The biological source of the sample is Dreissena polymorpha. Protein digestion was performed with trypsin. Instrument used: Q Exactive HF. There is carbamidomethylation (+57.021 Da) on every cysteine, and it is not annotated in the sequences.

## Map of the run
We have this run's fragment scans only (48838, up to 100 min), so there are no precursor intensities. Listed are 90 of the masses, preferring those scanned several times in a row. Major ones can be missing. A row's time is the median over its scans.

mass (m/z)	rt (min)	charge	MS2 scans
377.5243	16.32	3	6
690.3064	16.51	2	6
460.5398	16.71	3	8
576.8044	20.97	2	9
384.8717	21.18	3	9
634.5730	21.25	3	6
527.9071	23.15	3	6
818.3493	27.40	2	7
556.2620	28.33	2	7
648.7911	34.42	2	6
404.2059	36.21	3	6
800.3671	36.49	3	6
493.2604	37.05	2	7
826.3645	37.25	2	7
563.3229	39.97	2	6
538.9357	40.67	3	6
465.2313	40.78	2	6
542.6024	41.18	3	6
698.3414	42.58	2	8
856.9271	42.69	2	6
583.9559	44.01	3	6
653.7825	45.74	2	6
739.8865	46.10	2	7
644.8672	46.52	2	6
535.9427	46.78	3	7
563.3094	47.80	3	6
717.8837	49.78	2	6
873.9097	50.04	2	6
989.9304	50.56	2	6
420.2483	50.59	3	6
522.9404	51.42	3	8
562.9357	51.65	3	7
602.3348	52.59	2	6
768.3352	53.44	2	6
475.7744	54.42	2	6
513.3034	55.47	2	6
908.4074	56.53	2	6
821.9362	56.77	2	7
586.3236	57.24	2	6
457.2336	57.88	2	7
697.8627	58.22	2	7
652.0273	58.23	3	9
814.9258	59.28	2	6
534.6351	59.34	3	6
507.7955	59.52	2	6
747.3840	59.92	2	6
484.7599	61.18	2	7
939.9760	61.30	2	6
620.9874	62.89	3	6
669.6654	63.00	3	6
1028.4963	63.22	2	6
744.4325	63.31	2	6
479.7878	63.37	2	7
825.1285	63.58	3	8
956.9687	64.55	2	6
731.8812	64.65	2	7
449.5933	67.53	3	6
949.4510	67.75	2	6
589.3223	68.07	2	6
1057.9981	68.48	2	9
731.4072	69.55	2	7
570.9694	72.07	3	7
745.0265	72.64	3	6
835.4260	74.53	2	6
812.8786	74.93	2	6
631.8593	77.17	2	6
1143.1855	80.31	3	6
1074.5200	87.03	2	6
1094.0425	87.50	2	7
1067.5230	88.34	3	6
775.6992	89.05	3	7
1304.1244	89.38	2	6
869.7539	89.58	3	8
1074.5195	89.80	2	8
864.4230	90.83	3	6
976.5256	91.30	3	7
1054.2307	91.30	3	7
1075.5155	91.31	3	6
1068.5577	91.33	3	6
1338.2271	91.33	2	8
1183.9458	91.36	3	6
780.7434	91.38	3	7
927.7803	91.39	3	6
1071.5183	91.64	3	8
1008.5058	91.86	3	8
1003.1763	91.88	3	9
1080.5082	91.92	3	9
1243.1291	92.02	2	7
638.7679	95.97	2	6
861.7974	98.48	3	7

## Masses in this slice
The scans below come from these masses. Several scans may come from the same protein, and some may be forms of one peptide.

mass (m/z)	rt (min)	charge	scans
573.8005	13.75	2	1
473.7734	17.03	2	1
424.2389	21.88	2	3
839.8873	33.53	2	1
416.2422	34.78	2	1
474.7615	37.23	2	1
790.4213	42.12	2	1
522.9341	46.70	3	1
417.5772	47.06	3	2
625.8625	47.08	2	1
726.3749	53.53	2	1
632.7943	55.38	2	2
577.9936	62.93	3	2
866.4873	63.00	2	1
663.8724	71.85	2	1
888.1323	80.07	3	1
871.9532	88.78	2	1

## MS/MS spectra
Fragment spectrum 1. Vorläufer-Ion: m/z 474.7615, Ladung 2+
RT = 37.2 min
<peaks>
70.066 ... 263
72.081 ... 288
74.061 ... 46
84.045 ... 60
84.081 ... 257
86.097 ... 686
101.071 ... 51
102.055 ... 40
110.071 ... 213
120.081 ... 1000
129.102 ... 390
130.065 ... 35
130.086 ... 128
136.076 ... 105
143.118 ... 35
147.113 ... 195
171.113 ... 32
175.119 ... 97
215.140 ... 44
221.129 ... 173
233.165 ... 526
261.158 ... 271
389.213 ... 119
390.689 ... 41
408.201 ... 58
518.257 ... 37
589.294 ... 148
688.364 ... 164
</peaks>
First choice: FLVAEGANK [99%]
Matched peaks: 120.08 (Imm-F) | 86.10 (Imm-L/I) | 233.17 (a2) | 129.10 (y1-H2O) | 72.08 (Imm-V) | 261.16 (b2) | 84.08 (Imm-K-NH3) | 147.11 (y1) | 688.36 (b7) | 589.29 (y6) | 130.09 (y1-NH3) | 389.21 (y4) | 84.05 (Imm-E-H2O) | 102.06 (Imm-E) | 518.26 (y5) | 143.12 (VA-CO internal) | 171.11 (VA internal)

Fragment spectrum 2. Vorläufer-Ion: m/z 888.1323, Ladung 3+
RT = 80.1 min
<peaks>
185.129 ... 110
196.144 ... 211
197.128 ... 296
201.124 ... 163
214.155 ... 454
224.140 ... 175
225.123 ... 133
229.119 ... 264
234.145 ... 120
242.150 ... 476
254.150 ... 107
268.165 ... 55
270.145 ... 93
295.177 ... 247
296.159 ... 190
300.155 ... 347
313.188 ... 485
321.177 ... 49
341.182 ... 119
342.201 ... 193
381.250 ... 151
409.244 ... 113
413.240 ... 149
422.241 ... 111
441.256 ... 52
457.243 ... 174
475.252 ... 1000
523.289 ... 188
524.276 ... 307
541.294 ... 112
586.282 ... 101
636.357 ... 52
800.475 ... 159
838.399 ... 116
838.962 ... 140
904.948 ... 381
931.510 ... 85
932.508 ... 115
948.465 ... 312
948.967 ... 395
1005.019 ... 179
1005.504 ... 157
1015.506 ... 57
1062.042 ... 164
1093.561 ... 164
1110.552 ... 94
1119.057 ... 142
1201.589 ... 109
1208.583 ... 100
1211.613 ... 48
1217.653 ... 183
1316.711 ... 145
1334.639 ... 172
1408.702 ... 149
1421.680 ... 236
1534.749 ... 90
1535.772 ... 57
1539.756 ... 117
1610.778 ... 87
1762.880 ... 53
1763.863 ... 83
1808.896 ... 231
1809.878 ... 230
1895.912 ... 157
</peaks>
First choice: QLAIDLISPTAMTVDRVSFEPGSSK [99%]
Matched peaks: 475.25 (y5) | 313.19 (b3) | 242.15 (b2) | 214.16 (a2) | 948.97 (y18 2+ 13C) | 904.95 (y17 2+) | 300.16 (AID internal) | 948.47 (y18 2+) | 524.28 (b5-NH3) | 229.12 (ID internal) | 295.18 (b3-H2O) | 1808.90 (y17) | 342.20 (IDL internal) | 296.16 (b3-NH3) | 523.29 (b5-H2O) | 1005.02 (y19 2+) | 224.14 (b2-H2O) | 457.24 (y5-H2O) | 1093.56 (y10) | 201.12 (IS internal) | 1895.91 (y18) | 413.24 (LAID internal) | 1408.70 (y13) | 1119.06 (y21 2+) | 225.12 (b2-NH3) | 234.15 (y2) | 1539.76 (y14) | 838.40 (y8) | 409.24 (b4-NH3) | 541.29 (b5) | 185.13 (LA internal) | 586.28 (y6-H2O) | 1208.58 (y11) | 1110.55 (y21-NH3 2+) | 270.15 (PTA internal) | 1610.78 (y15) | 321.18 (y3)

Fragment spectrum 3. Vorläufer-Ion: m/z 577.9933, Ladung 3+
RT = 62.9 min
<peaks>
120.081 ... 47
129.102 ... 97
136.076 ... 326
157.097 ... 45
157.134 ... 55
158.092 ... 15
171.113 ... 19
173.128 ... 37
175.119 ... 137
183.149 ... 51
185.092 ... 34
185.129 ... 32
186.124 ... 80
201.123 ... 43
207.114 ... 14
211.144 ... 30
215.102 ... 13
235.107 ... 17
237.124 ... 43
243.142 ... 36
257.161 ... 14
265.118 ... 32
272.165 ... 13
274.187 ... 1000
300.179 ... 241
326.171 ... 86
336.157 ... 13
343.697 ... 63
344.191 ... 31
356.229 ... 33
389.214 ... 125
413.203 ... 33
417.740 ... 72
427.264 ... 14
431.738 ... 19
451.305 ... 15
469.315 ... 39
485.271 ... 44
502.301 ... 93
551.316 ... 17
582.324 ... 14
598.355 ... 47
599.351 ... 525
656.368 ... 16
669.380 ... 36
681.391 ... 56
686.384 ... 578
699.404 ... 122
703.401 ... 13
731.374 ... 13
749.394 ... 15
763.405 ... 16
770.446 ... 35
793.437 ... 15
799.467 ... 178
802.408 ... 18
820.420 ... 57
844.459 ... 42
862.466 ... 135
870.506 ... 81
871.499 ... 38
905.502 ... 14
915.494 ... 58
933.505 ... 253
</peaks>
First choice: LGGKLETYAISPIDVR [99%]
Matched peaks: 274.19 (y2) | 686.38 (y6) | 599.35 (y5) | 136.08 (Imm-Y) | 933.51 (b9) | 300.18 (y5 2+) | 799.47 (y7) | 175.12 (y1) | 862.47 (b8) | 389.21 (y3) | 699.40 (b7) | 502.30 (y4) | 326.17 (PID internal) | 870.51 (y8) | 186.12 (GK internal) | 343.70 (y6 2+) | 915.49 (b9-H2O) | 681.39 (b7-H2O) | 157.13 (AI-CO internal) | 183.15 (PI-CO internal) | 598.36 (b6) | 157.10 (SP-CO internal) | 485.27 (y4-NH3) | 201.12 (IS internal) | 237.12 (TY-CO internal) | 844.46 (b8-H2O) | 469.32 (b5) | 173.13 (IS-CO internal) | 243.14 (y4-NH3 2+) | 185.09 (SP internal) | 356.23 (b4) | 413.20 (SPID internal) | 265.12 (TY internal) | 185.13 (AI internal) | 211.14 (PI internal) | 431.74 (b8 2+) | 171.11 (b2) | 235.11 (YA internal) | 451.31 (b5-H2O) | 158.09 (y1-NH3) | 207.11 (YA-CO internal) | 582.32 (y5-NH3) | 257.16 (y2-NH3) | 336.16 (TYA internal) | 215.10 (DV internal)

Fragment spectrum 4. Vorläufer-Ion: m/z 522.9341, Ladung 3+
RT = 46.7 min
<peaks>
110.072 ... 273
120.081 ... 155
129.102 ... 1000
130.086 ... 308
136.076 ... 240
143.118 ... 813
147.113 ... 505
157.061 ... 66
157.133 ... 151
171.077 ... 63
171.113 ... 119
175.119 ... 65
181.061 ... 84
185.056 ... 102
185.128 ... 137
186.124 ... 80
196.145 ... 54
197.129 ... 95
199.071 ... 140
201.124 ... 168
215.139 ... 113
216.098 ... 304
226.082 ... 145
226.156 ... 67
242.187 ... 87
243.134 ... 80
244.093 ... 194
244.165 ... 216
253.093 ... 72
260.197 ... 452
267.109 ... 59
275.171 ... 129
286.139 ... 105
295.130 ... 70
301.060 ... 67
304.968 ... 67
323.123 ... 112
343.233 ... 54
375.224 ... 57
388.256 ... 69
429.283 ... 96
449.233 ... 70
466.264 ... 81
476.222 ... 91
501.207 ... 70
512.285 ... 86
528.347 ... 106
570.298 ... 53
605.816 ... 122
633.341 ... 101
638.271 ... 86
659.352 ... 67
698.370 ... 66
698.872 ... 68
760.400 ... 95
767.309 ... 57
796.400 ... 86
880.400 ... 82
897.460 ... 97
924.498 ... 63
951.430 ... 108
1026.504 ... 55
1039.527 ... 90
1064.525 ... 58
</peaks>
First choice: NELALETLLKEIK and an iron(III) ion in place of three protons (+52.911 Da), position not fixed by the fragments [90%]
Matched peaks: 129.10 (y1-H2O) | 147.11 (y1) | 260.20 (y2) | 130.09 (y1-NH3) | 216.10 (a2) | 244.09 (b2) | 226.08 (b2-H2O) | 605.82 (y10 2+) | 897.46 (y7) | 242.19 (y2-H2O) | 449.23 (y7 2+) | 1026.50 (y8) | 570.30 (y9 2+)

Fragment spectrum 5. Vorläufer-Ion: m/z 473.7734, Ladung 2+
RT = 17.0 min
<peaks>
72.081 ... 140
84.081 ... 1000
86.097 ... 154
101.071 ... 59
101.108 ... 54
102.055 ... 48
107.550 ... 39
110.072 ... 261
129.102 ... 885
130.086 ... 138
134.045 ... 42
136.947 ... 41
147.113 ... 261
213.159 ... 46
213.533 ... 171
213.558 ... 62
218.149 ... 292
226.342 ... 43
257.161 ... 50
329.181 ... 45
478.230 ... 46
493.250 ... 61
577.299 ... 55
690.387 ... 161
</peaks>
First choice: KQIVMEAK [99%]
Matched peaks: 84.08 (Imm-K-NH3) | 129.10 (y1-H2O) | 218.15 (y2) | 147.11 (y1) | 690.39 (y6) | 86.10 (Imm-L/I) | 72.08 (Imm-V) | 130.09 (y1-NH3) | 101.07 (Imm-Q) | 577.30 (y5) | 101.11 (a1) | 257.16 (b2) | 102.06 (Imm-E) | 478.23 (y4) | 329.18 (y3-H2O)

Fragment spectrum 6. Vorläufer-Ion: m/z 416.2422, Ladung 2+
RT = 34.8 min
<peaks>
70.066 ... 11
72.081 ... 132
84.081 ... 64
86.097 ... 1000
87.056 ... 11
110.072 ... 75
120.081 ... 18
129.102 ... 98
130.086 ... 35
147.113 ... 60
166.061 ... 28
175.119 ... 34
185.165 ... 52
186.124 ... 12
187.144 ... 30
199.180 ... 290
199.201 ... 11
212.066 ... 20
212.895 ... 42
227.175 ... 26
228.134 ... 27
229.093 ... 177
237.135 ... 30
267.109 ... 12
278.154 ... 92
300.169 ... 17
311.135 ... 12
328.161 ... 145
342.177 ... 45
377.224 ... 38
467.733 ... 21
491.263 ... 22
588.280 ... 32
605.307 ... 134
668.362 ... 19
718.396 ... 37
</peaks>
First choice: LINNVMK [99%]
Matched peaks: 86.10 (Imm-L/I) | 199.18 (a2) | 229.09 (NN internal) | 328.16 (NNV internal) | 605.31 (y5) | 72.08 (Imm-V) | 129.10 (y1-H2O) | 278.15 (y2) | 84.08 (Imm-K-NH3) | 147.11 (y1) | 342.18 (INN internal) | 377.22 (y3) | 718.40 (y6) | 130.09 (y1-NH3) | 588.28 (y5-NH3) | 228.13 (IN internal) | 227.18 (b2) | 491.26 (y4) | 87.06 (Imm-N)

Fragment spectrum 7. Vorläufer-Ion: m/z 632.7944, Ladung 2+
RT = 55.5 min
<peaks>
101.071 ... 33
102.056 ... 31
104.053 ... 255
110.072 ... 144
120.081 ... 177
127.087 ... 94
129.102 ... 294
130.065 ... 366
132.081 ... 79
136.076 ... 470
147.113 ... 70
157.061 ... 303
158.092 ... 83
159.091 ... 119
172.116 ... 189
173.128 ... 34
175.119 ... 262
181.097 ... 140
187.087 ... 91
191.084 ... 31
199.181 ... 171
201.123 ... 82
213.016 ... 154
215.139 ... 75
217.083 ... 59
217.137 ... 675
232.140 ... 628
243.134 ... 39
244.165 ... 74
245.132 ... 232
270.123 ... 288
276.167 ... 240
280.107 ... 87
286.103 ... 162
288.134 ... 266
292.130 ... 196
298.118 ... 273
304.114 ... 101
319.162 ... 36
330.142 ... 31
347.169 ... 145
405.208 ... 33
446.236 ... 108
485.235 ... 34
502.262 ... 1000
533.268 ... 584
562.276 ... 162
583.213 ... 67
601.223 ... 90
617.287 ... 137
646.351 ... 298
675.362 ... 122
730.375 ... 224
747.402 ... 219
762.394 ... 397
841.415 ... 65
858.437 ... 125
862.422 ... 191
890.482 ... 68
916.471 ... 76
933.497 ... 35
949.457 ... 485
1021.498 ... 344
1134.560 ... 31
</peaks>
First choice: EWSDTISVDGR [99%]
Matched peaks: 232.14 (y2) | 533.27 (y5) | 949.46 (y9) | 646.35 (y6) | 298.12 (b2-H2O) | 288.13 (a2) | 175.12 (y1) | 730.38 (y7-NH3) | 747.40 (y7) | 862.42 (y8) | 286.10 (SDT-H2O internal) | 347.17 (y3) | 159.09 (Imm-W) | 446.24 (y4) | 304.11 (SDT internal) | 601.22 (b5-H2O) | 158.09 (y1-NH3) | 102.06 (a1) | 330.14 (y3-NH3)

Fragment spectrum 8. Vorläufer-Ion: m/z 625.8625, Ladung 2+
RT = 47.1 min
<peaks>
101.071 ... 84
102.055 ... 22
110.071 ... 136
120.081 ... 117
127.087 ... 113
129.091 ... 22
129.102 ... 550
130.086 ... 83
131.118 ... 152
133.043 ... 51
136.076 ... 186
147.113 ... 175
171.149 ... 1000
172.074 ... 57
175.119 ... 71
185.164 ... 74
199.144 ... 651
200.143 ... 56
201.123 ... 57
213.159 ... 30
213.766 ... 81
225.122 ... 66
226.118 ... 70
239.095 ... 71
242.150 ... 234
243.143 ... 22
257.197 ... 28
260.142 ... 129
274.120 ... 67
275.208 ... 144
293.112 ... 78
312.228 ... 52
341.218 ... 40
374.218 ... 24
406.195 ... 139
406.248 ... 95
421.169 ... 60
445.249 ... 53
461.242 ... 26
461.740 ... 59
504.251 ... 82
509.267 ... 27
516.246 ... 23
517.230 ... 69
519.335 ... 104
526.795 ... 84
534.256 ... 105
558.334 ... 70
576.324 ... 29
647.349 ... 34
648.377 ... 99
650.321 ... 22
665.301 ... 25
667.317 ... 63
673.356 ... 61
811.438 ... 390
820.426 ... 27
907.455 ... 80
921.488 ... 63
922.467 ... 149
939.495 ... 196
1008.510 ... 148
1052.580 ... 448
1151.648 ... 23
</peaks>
First choice: VVLQYEIMKK [99%]
Matched peaks: 171.15 (a2) | 199.14 (b2) | 129.10 (y1-H2O) | 1052.58 (y8) | 811.44 (y6) | 242.15 (LQ internal) | 939.50 (y7) | 136.08 (Imm-Y) | 147.11 (y1) | 922.47 (y7-NH3) | 275.21 (y2) | 406.20 (YEI internal) | 260.14 (MK internal) | 534.26 (LQYE internal) | 519.34 (y4) | 648.38 (y5) | 406.25 (y3) | 101.07 (Imm-Q) | 526.80 (y8 2+) | 130.09 (y1-NH3) | 293.11 (YE internal) | 185.16 (VL-CO internal) | 921.49 (y7-H2O) | 421.17 (QYE internal) | 461.74 (y7-NH3 2+) | 312.23 (b3) | 341.22 (VLQ internal) | 213.16 (VL internal) | 576.32 (y9 2+) | 257.20 (y2-H2O) | 461.24 (y7-H2O 2+) | 1151.65 (y9) | 102.06 (Imm-E)

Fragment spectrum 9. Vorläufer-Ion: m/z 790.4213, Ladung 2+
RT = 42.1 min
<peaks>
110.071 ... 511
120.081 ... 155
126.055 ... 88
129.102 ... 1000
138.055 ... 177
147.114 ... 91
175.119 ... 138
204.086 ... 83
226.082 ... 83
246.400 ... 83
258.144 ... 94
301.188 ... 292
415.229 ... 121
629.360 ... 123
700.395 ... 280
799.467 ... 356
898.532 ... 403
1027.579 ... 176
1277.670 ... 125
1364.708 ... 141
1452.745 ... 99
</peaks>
First choice: KSSSYEVVATLNGPK [99%]
Matched peaks: 129.10 (y1-H2O) | 898.53 (y9) | 799.47 (y8) | 301.19 (y3) | 700.40 (y7) | 1027.58 (y10) | 1364.71 (y13) | 1277.67 (y12) | 629.36 (y6) | 415.23 (y4) | 147.11 (y1)

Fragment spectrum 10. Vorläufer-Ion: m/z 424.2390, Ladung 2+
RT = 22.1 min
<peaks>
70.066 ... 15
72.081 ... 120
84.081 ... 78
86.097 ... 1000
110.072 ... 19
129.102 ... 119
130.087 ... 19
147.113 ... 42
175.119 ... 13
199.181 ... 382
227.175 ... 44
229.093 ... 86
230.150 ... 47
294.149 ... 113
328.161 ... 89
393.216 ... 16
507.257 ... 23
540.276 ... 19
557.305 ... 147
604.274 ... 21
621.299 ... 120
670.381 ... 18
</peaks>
Against scan 6, the neutral mass is about 15.99 Da heavier. Shared peaks include that scan's b2 and y1. Shifted by that mass: scan 6's y2 to 294.15, y3 to 393.22, y4 to 507.26, y5 to 621.30.
First choice: LINNVM[+15.9949]K [99%]
Matched peaks: 86.10 (Imm-L/I) | 199.18 (a2) | 557.31 (y5-CH4SO) | 72.08 (Imm-V) | 621.30 (y5) | 129.10 (y1-H2O) | 294.15 (y2) | 328.16 (NNV internal) | 229.09 (NN internal) | 84.08 (Imm-K-NH3) | 230.15 (y2-CH4SO) | 227.18 (b2) | 147.11 (y1) | 507.26 (y4) | 604.27 (y5-NH3) | 130.09 (y1-NH3) | 393.22 (y3)

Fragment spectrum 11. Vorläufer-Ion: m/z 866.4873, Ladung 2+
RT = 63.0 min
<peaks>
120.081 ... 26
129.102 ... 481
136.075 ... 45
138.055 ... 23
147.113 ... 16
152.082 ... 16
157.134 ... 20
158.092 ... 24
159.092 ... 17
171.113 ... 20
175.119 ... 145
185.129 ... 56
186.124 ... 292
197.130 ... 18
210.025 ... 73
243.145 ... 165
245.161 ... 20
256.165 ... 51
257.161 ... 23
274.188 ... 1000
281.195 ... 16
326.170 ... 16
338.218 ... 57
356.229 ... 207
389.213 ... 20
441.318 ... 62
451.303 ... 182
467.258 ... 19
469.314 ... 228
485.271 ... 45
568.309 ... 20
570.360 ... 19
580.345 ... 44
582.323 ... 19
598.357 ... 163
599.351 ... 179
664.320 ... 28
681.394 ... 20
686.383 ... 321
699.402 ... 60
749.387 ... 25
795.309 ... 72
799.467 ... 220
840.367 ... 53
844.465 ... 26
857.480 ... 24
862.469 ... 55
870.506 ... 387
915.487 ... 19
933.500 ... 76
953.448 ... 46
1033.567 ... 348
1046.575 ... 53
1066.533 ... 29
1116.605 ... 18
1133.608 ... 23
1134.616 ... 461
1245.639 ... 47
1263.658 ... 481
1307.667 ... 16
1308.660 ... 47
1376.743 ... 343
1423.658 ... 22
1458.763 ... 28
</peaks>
The same neutral mass as scan 3, in a different charge state and at about the same time. Recurring here: that scan's b9, y1, y2, y3, y5, y6, y7 and y8.
First choice: LGGKLETYAISPIDVR [99%]
Matched peaks: 274.19 (y2) | 1263.66 (y11) | 1134.62 (y10) | 870.51 (y8) | 1033.57 (y9) | 1376.74 (y12) | 686.38 (y6) | 186.12 (GK internal) | 469.31 (b5) | 799.47 (y7) | 356.23 (b4) | 451.30 (b5-H2O) | 599.35 (y5) | 243.15 (GGK internal) | 598.36 (b6) | 175.12 (y1) | 933.50 (b9) | 441.32 (a5) | 699.40 (b7) | 338.22 (b4-H2O) | 185.13 (AI internal) | 862.47 (b8) | 1245.64 (y11-H2O) | 485.27 (y4-NH3) | 136.08 (Imm-Y) | 580.35 (b6-H2O) | 844.47 (b8-H2O) | 158.09 (y1-NH3) | 857.48 (precursor-H2O 2+) | 257.16 (y2-NH3) | 157.13 (AI-CO internal) | 389.21 (y3) | 681.39 (b7-H2O) | 171.11 (b2) | 570.36 (a6) | 582.32 (y5-NH3) | 915.49 (b9-H2O) | 467.26 (b9 2+) | 326.17 (PID internal)

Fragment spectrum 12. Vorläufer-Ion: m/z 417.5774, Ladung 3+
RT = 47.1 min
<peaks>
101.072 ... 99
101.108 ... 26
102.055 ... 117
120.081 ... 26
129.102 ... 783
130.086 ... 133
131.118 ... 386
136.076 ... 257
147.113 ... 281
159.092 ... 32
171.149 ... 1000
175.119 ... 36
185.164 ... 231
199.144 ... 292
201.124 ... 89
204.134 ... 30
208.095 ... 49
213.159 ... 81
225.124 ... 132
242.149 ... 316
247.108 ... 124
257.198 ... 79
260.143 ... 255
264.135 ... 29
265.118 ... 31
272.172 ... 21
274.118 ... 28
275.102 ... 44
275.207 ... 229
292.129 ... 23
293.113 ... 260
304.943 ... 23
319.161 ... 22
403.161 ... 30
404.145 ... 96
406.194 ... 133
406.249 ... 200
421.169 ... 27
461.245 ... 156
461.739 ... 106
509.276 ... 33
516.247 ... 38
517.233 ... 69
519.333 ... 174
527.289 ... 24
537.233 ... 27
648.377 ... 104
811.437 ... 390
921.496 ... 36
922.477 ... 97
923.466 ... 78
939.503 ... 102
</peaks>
Same neutral mass as scan 8, at another charge and at about the same time. Shared peaks include that scan's b2, y1, y2, y3, y4, y5, y6 and y7.
First choice: VVLQYEIMKK [99%]
Matched peaks: 171.15 (a2) | 129.10 (y1-H2O) | 811.44 (y6) | 242.15 (LQ internal) | 199.14 (b2) | 147.11 (y1) | 293.11 (YE internal) | 136.08 (Imm-Y) | 260.14 (MK internal) | 185.16 (VL-CO internal) | 275.21 (y2) | 406.25 (y3) | 519.33 (y4) | 461.25 (y7-H2O 2+) | 130.09 (y1-NH3) | 102.06 (Imm-E) | 461.74 (y7-NH3 2+) | 648.38 (y5) | 939.50 (y7) | 101.07 (Imm-Q) | 922.48 (y7-NH3) | 213.16 (VL internal) | 257.20 (y2-H2O) | 275.10 (YE-H2O internal) | 921.50 (y7-H2O) | 265.12 (YE-CO internal) | 403.16 (QYE-H2O internal) | 264.14 (QY-CO internal) | 421.17 (QYE internal) | 101.11 (Imm-K) | 292.13 (QY internal)

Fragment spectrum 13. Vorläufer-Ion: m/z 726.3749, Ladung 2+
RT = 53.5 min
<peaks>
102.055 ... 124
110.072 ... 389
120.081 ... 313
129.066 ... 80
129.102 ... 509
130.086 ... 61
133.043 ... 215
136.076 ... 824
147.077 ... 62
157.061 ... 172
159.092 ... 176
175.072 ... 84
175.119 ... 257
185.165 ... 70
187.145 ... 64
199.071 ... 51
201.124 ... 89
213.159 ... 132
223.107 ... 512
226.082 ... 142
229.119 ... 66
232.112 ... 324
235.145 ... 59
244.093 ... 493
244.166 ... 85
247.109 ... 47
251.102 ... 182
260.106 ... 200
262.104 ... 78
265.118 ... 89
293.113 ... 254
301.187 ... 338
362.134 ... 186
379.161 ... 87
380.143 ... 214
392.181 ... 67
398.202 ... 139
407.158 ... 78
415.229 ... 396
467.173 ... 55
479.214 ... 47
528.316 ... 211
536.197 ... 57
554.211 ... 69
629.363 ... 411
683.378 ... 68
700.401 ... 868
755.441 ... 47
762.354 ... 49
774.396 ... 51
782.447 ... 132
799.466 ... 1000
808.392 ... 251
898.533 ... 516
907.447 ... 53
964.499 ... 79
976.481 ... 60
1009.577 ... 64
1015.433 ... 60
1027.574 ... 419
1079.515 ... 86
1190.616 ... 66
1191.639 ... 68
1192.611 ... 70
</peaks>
Against scan 9, this peptide measures about 128.09 Da lighter. Shared peaks include scan 9's y3, y4, y6, y7, y8, y9 and y10.
First choice: SSSYEVVATLNGPK [99%]
Matched peaks: 799.47 (y8) | 700.40 (y7) | 136.08 (Imm-Y) | 898.53 (y9) | 223.11 (SY-CO internal) | 129.10 (y1-H2O) | 244.09 (b3-H2O) | 1027.57 (y10) | 629.36 (y6) | 415.23 (y4) | 301.19 (y3) | 293.11 (YE internal) | 380.14 (SYE internal) | 528.32 (y5) | 362.13 (SYE-H2O internal) | 251.10 (SY internal) | 157.06 (b2-H2O) | 398.20 (y4-NH3) | 782.45 (y8-NH3) | 102.06 (Imm-E) | 265.12 (YE-CO internal) | 201.12 (EV-CO internal) | 244.17 (y2) | 175.07 (b2) | 407.16 (b4-H2O) | 262.10 (b3) | 554.21 (b5) | 683.38 (y7-NH3) | 392.18 (YEV internal) | 229.12 (EV internal) | 1009.58 (y10-H2O) | 147.08 (a2) | 130.09 (y1-NH3) | 536.20 (b5-H2O) | 479.21 (SYEV internal)

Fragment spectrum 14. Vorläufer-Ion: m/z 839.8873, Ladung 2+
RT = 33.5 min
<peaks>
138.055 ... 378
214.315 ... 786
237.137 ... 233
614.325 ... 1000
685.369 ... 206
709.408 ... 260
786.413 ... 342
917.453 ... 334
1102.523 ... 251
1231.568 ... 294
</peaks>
First choice: TSTSAENAMTAPSPSAR [90%]
Matched peaks: 614.33 (y6) | 786.41 (y8) | 917.45 (y9) | 1231.57 (y12) | 1102.52 (y11) | 685.37 (y7)

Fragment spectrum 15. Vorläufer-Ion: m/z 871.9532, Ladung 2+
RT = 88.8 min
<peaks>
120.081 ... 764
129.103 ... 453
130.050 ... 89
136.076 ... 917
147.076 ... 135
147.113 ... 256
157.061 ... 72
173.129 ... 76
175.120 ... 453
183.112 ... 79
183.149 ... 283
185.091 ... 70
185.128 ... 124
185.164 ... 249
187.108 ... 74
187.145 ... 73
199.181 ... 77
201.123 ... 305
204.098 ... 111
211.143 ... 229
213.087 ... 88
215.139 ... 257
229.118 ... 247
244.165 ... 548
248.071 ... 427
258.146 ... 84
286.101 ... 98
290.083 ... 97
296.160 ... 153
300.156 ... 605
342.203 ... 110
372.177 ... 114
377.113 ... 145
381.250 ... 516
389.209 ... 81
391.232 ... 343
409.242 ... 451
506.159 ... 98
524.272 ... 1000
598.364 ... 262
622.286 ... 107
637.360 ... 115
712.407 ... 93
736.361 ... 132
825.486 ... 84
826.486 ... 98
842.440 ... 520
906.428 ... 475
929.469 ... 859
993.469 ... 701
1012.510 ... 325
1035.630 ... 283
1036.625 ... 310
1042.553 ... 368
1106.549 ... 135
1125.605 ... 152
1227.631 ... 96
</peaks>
First choice: [-17.0265]-QLAIDLISPTAM[+15.9949]TVDR [99%]
Matched peaks: 524.27 (b5) | 929.47 (y9-CH4SO) | 993.47 (y9) | 300.16 (AID internal) | 842.44 (y8-CH4SO) | 381.25 (a4) | 906.43 (y8) | 175.12 (y1) | 409.24 (b4) | 1042.55 (y10-CH4SO) | 391.23 (b4-H2O) | 296.16 (b3) | 1106.55 (y10) | 637.36 (b6) | 342.20 (IDL internal) | 389.21 (y3)
Likely also present: SCEELLYIMDVFPK (2+, m/z 872.42): 147.11 (y1) | 244.17 (y2) | 248.07 (b2) | 377.11 (b3) | 506.16 (b4) | 1012.51 (y8) | 1125.61 (y9)

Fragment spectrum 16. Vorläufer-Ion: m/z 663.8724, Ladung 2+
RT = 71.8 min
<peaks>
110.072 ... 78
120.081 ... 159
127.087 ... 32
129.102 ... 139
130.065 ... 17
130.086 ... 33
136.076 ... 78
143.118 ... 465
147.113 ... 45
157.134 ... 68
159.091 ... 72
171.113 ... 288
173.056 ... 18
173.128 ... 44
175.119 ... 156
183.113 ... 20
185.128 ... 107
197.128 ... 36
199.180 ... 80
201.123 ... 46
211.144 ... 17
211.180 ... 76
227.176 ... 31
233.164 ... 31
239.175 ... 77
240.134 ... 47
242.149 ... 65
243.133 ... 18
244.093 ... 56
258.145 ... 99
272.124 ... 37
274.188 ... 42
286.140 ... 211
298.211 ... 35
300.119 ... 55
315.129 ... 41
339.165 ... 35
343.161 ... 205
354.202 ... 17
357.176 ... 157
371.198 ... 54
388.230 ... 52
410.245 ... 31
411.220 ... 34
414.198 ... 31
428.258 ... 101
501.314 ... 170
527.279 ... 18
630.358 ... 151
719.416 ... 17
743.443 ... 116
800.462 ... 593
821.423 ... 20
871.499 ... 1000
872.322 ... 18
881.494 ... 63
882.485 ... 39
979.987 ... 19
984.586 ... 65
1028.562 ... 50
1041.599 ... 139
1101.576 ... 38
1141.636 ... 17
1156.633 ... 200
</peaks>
First choice: AVDGIAGLEINVR [99%]
Matched peaks: 871.50 (y8) | 800.46 (y7) | 143.12 (a2) | 171.11 (b2) | 286.14 (b3) | 343.16 (b4) | 1156.63 (y11) | 501.31 (y4) | 357.18 (EIN internal) | 175.12 (y1) | 630.36 (y5) | 1041.60 (y10) | 743.44 (y6) | 185.13 (IA internal) | 258.15 (a3) | 157.13 (IA-CO internal) | 984.59 (y9) | 242.15 (GIA internal) | 388.23 (y3) | 274.19 (y2) | 272.12 (VDG internal) | 339.17 (EIN-H2O internal) | 173.06 (DG internal) | 527.28 (b6) | 243.13 (LE internal)

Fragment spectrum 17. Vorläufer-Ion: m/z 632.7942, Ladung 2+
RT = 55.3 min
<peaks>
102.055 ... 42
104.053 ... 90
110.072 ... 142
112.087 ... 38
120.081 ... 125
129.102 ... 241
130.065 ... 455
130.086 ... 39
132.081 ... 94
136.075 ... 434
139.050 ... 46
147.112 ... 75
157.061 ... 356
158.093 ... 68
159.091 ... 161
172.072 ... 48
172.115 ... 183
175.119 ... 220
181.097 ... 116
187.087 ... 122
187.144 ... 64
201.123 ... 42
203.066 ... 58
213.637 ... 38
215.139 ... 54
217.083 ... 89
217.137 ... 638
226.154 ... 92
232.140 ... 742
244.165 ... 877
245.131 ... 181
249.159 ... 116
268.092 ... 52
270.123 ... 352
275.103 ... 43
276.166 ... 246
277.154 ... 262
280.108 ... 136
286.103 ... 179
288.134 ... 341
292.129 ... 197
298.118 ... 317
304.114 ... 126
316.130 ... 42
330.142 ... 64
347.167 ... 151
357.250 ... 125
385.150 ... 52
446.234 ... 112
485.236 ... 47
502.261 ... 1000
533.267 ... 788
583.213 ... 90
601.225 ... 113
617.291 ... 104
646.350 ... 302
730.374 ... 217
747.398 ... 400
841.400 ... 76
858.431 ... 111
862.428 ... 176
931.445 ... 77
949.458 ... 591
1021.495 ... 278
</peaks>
Same precursor as scan 7 and at about the same time. The peaks in common include scan 7's y2, y3, y4, y5, y6, y7, y8 and y9.
First choice: EWSDTISVDGR [99%]
Matched peaks: 533.27 (y5) | 232.14 (y2) | 949.46 (y9) | 747.40 (y7) | 288.13 (a2) | 298.12 (b2-H2O) | 646.35 (y6) | 175.12 (y1) | 730.37 (y7-NH3) | 286.10 (SDT-H2O internal) | 862.43 (y8) | 159.09 (Imm-W) | 347.17 (y3) | 304.11 (SDT internal) | 601.23 (b5-H2O) | 446.23 (y4) | 931.45 (y9-H2O) | 158.09 (y1-NH3) | 330.14 (y3-NH3) | 385.15 (b3-H2O) | 316.13 (b2) | 102.06 (a1) | 112.09 (Imm-R-NH3)

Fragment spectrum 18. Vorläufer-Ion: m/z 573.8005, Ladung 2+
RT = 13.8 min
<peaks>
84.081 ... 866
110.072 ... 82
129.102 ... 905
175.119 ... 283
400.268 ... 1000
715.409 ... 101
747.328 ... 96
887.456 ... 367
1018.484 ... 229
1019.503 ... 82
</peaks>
First choice: KMGDVTDPKR [99%]
Matched peaks: 400.27 (y3) | 84.08 (Imm-K-NH3) | 887.46 (y8) | 175.12 (y1) | 1018.48 (y9) | 715.41 (y6) | 747.33 (b7)

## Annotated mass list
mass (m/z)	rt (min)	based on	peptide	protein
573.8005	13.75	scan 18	KMGDVTDPKR	Macroglobulin domain-containing protein (A0A9D4JVX0)
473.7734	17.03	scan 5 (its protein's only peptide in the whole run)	KQIVMEAK	a variant or close relative of Uncharacterized protein (A0A9D4G184) (rests on one peptide)
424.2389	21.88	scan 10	LINNVM[+15.9949]K	Uncharacterized protein (A0A9D4K225)
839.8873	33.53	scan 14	TSTSAENAMTAPSPSAR	RING-type E3 ubiquitin transferase (A0A9D4GKV6)
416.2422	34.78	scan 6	LINNVMK	Uncharacterized protein (A0A9D4K225)
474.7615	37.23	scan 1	FLVAEGANK	RING-type E3 ubiquitin transferase (A0A9D4GKV6)
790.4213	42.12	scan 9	KSSSYEVVATLNGPK	Uncharacterized protein (A0A9D4K225)
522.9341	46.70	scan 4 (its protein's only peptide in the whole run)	NELALETLLKEIK with an iron(III) ion in place of three protons (+52.911 Da) (unlocalised)	C1q domain-containing protein (A0A9D4CXT3) (rests on one peptide)
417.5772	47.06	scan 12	VVLQYEIMKK	Uncharacterized protein (A0A9D4K225)
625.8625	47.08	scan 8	VVLQYEIMKK	Uncharacterized protein (A0A9D4K225)
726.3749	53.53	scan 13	SSSYEVVATLNGPK	Uncharacterized protein (A0A9D4K225)
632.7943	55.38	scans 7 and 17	EWSDTISVDGR	Uncharacterized protein (A0A9D4K225)
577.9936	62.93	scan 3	LGGKLETYAISPIDVR	Macroglobulin domain-containing protein (A0A9D4JVX0)
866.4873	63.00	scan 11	LGGKLETYAISPIDVR	Macroglobulin domain-containing protein (A0A9D4JVX0)
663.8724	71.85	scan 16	AVDGIAGLEINVR	Macroglobulin domain-containing protein (A0A9D4JVX0)
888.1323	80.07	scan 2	QLAIDLISPTAMTVDRVSFEPGSSK	Macroglobulin domain-containing protein (A0A9D4JVX0)
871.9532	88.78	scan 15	[-17.0265]-QLAIDLISPTAM[+15.9949]TVDR	Macroglobulin domain-containing protein (A0A9D4JVX0)

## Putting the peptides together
- Scans 1 and 14: 2 peptides of RING-type E3 ubiquitin transferase (DPMN_118837, A0A9D4GKV6). These scans cover residues 303-319 and 569-577 of its 950 residues.
- Scans 2, 3, 11, 15, 16 and 18: 5 peptides of Macroglobulin domain-containing protein (DPMN_128610, A0A9D4JVX0). These scans cover residues 12-36, 61-76 and 114-136 of its 238 residues.
- Scans 6, 7, 8, 9, 10, 12, 13 and 17: 5 peptides of Uncharacterized protein (DPMN_105039, A0A9D4K225). These scans cover residues 10-24 and 45-72 of its 81 residues.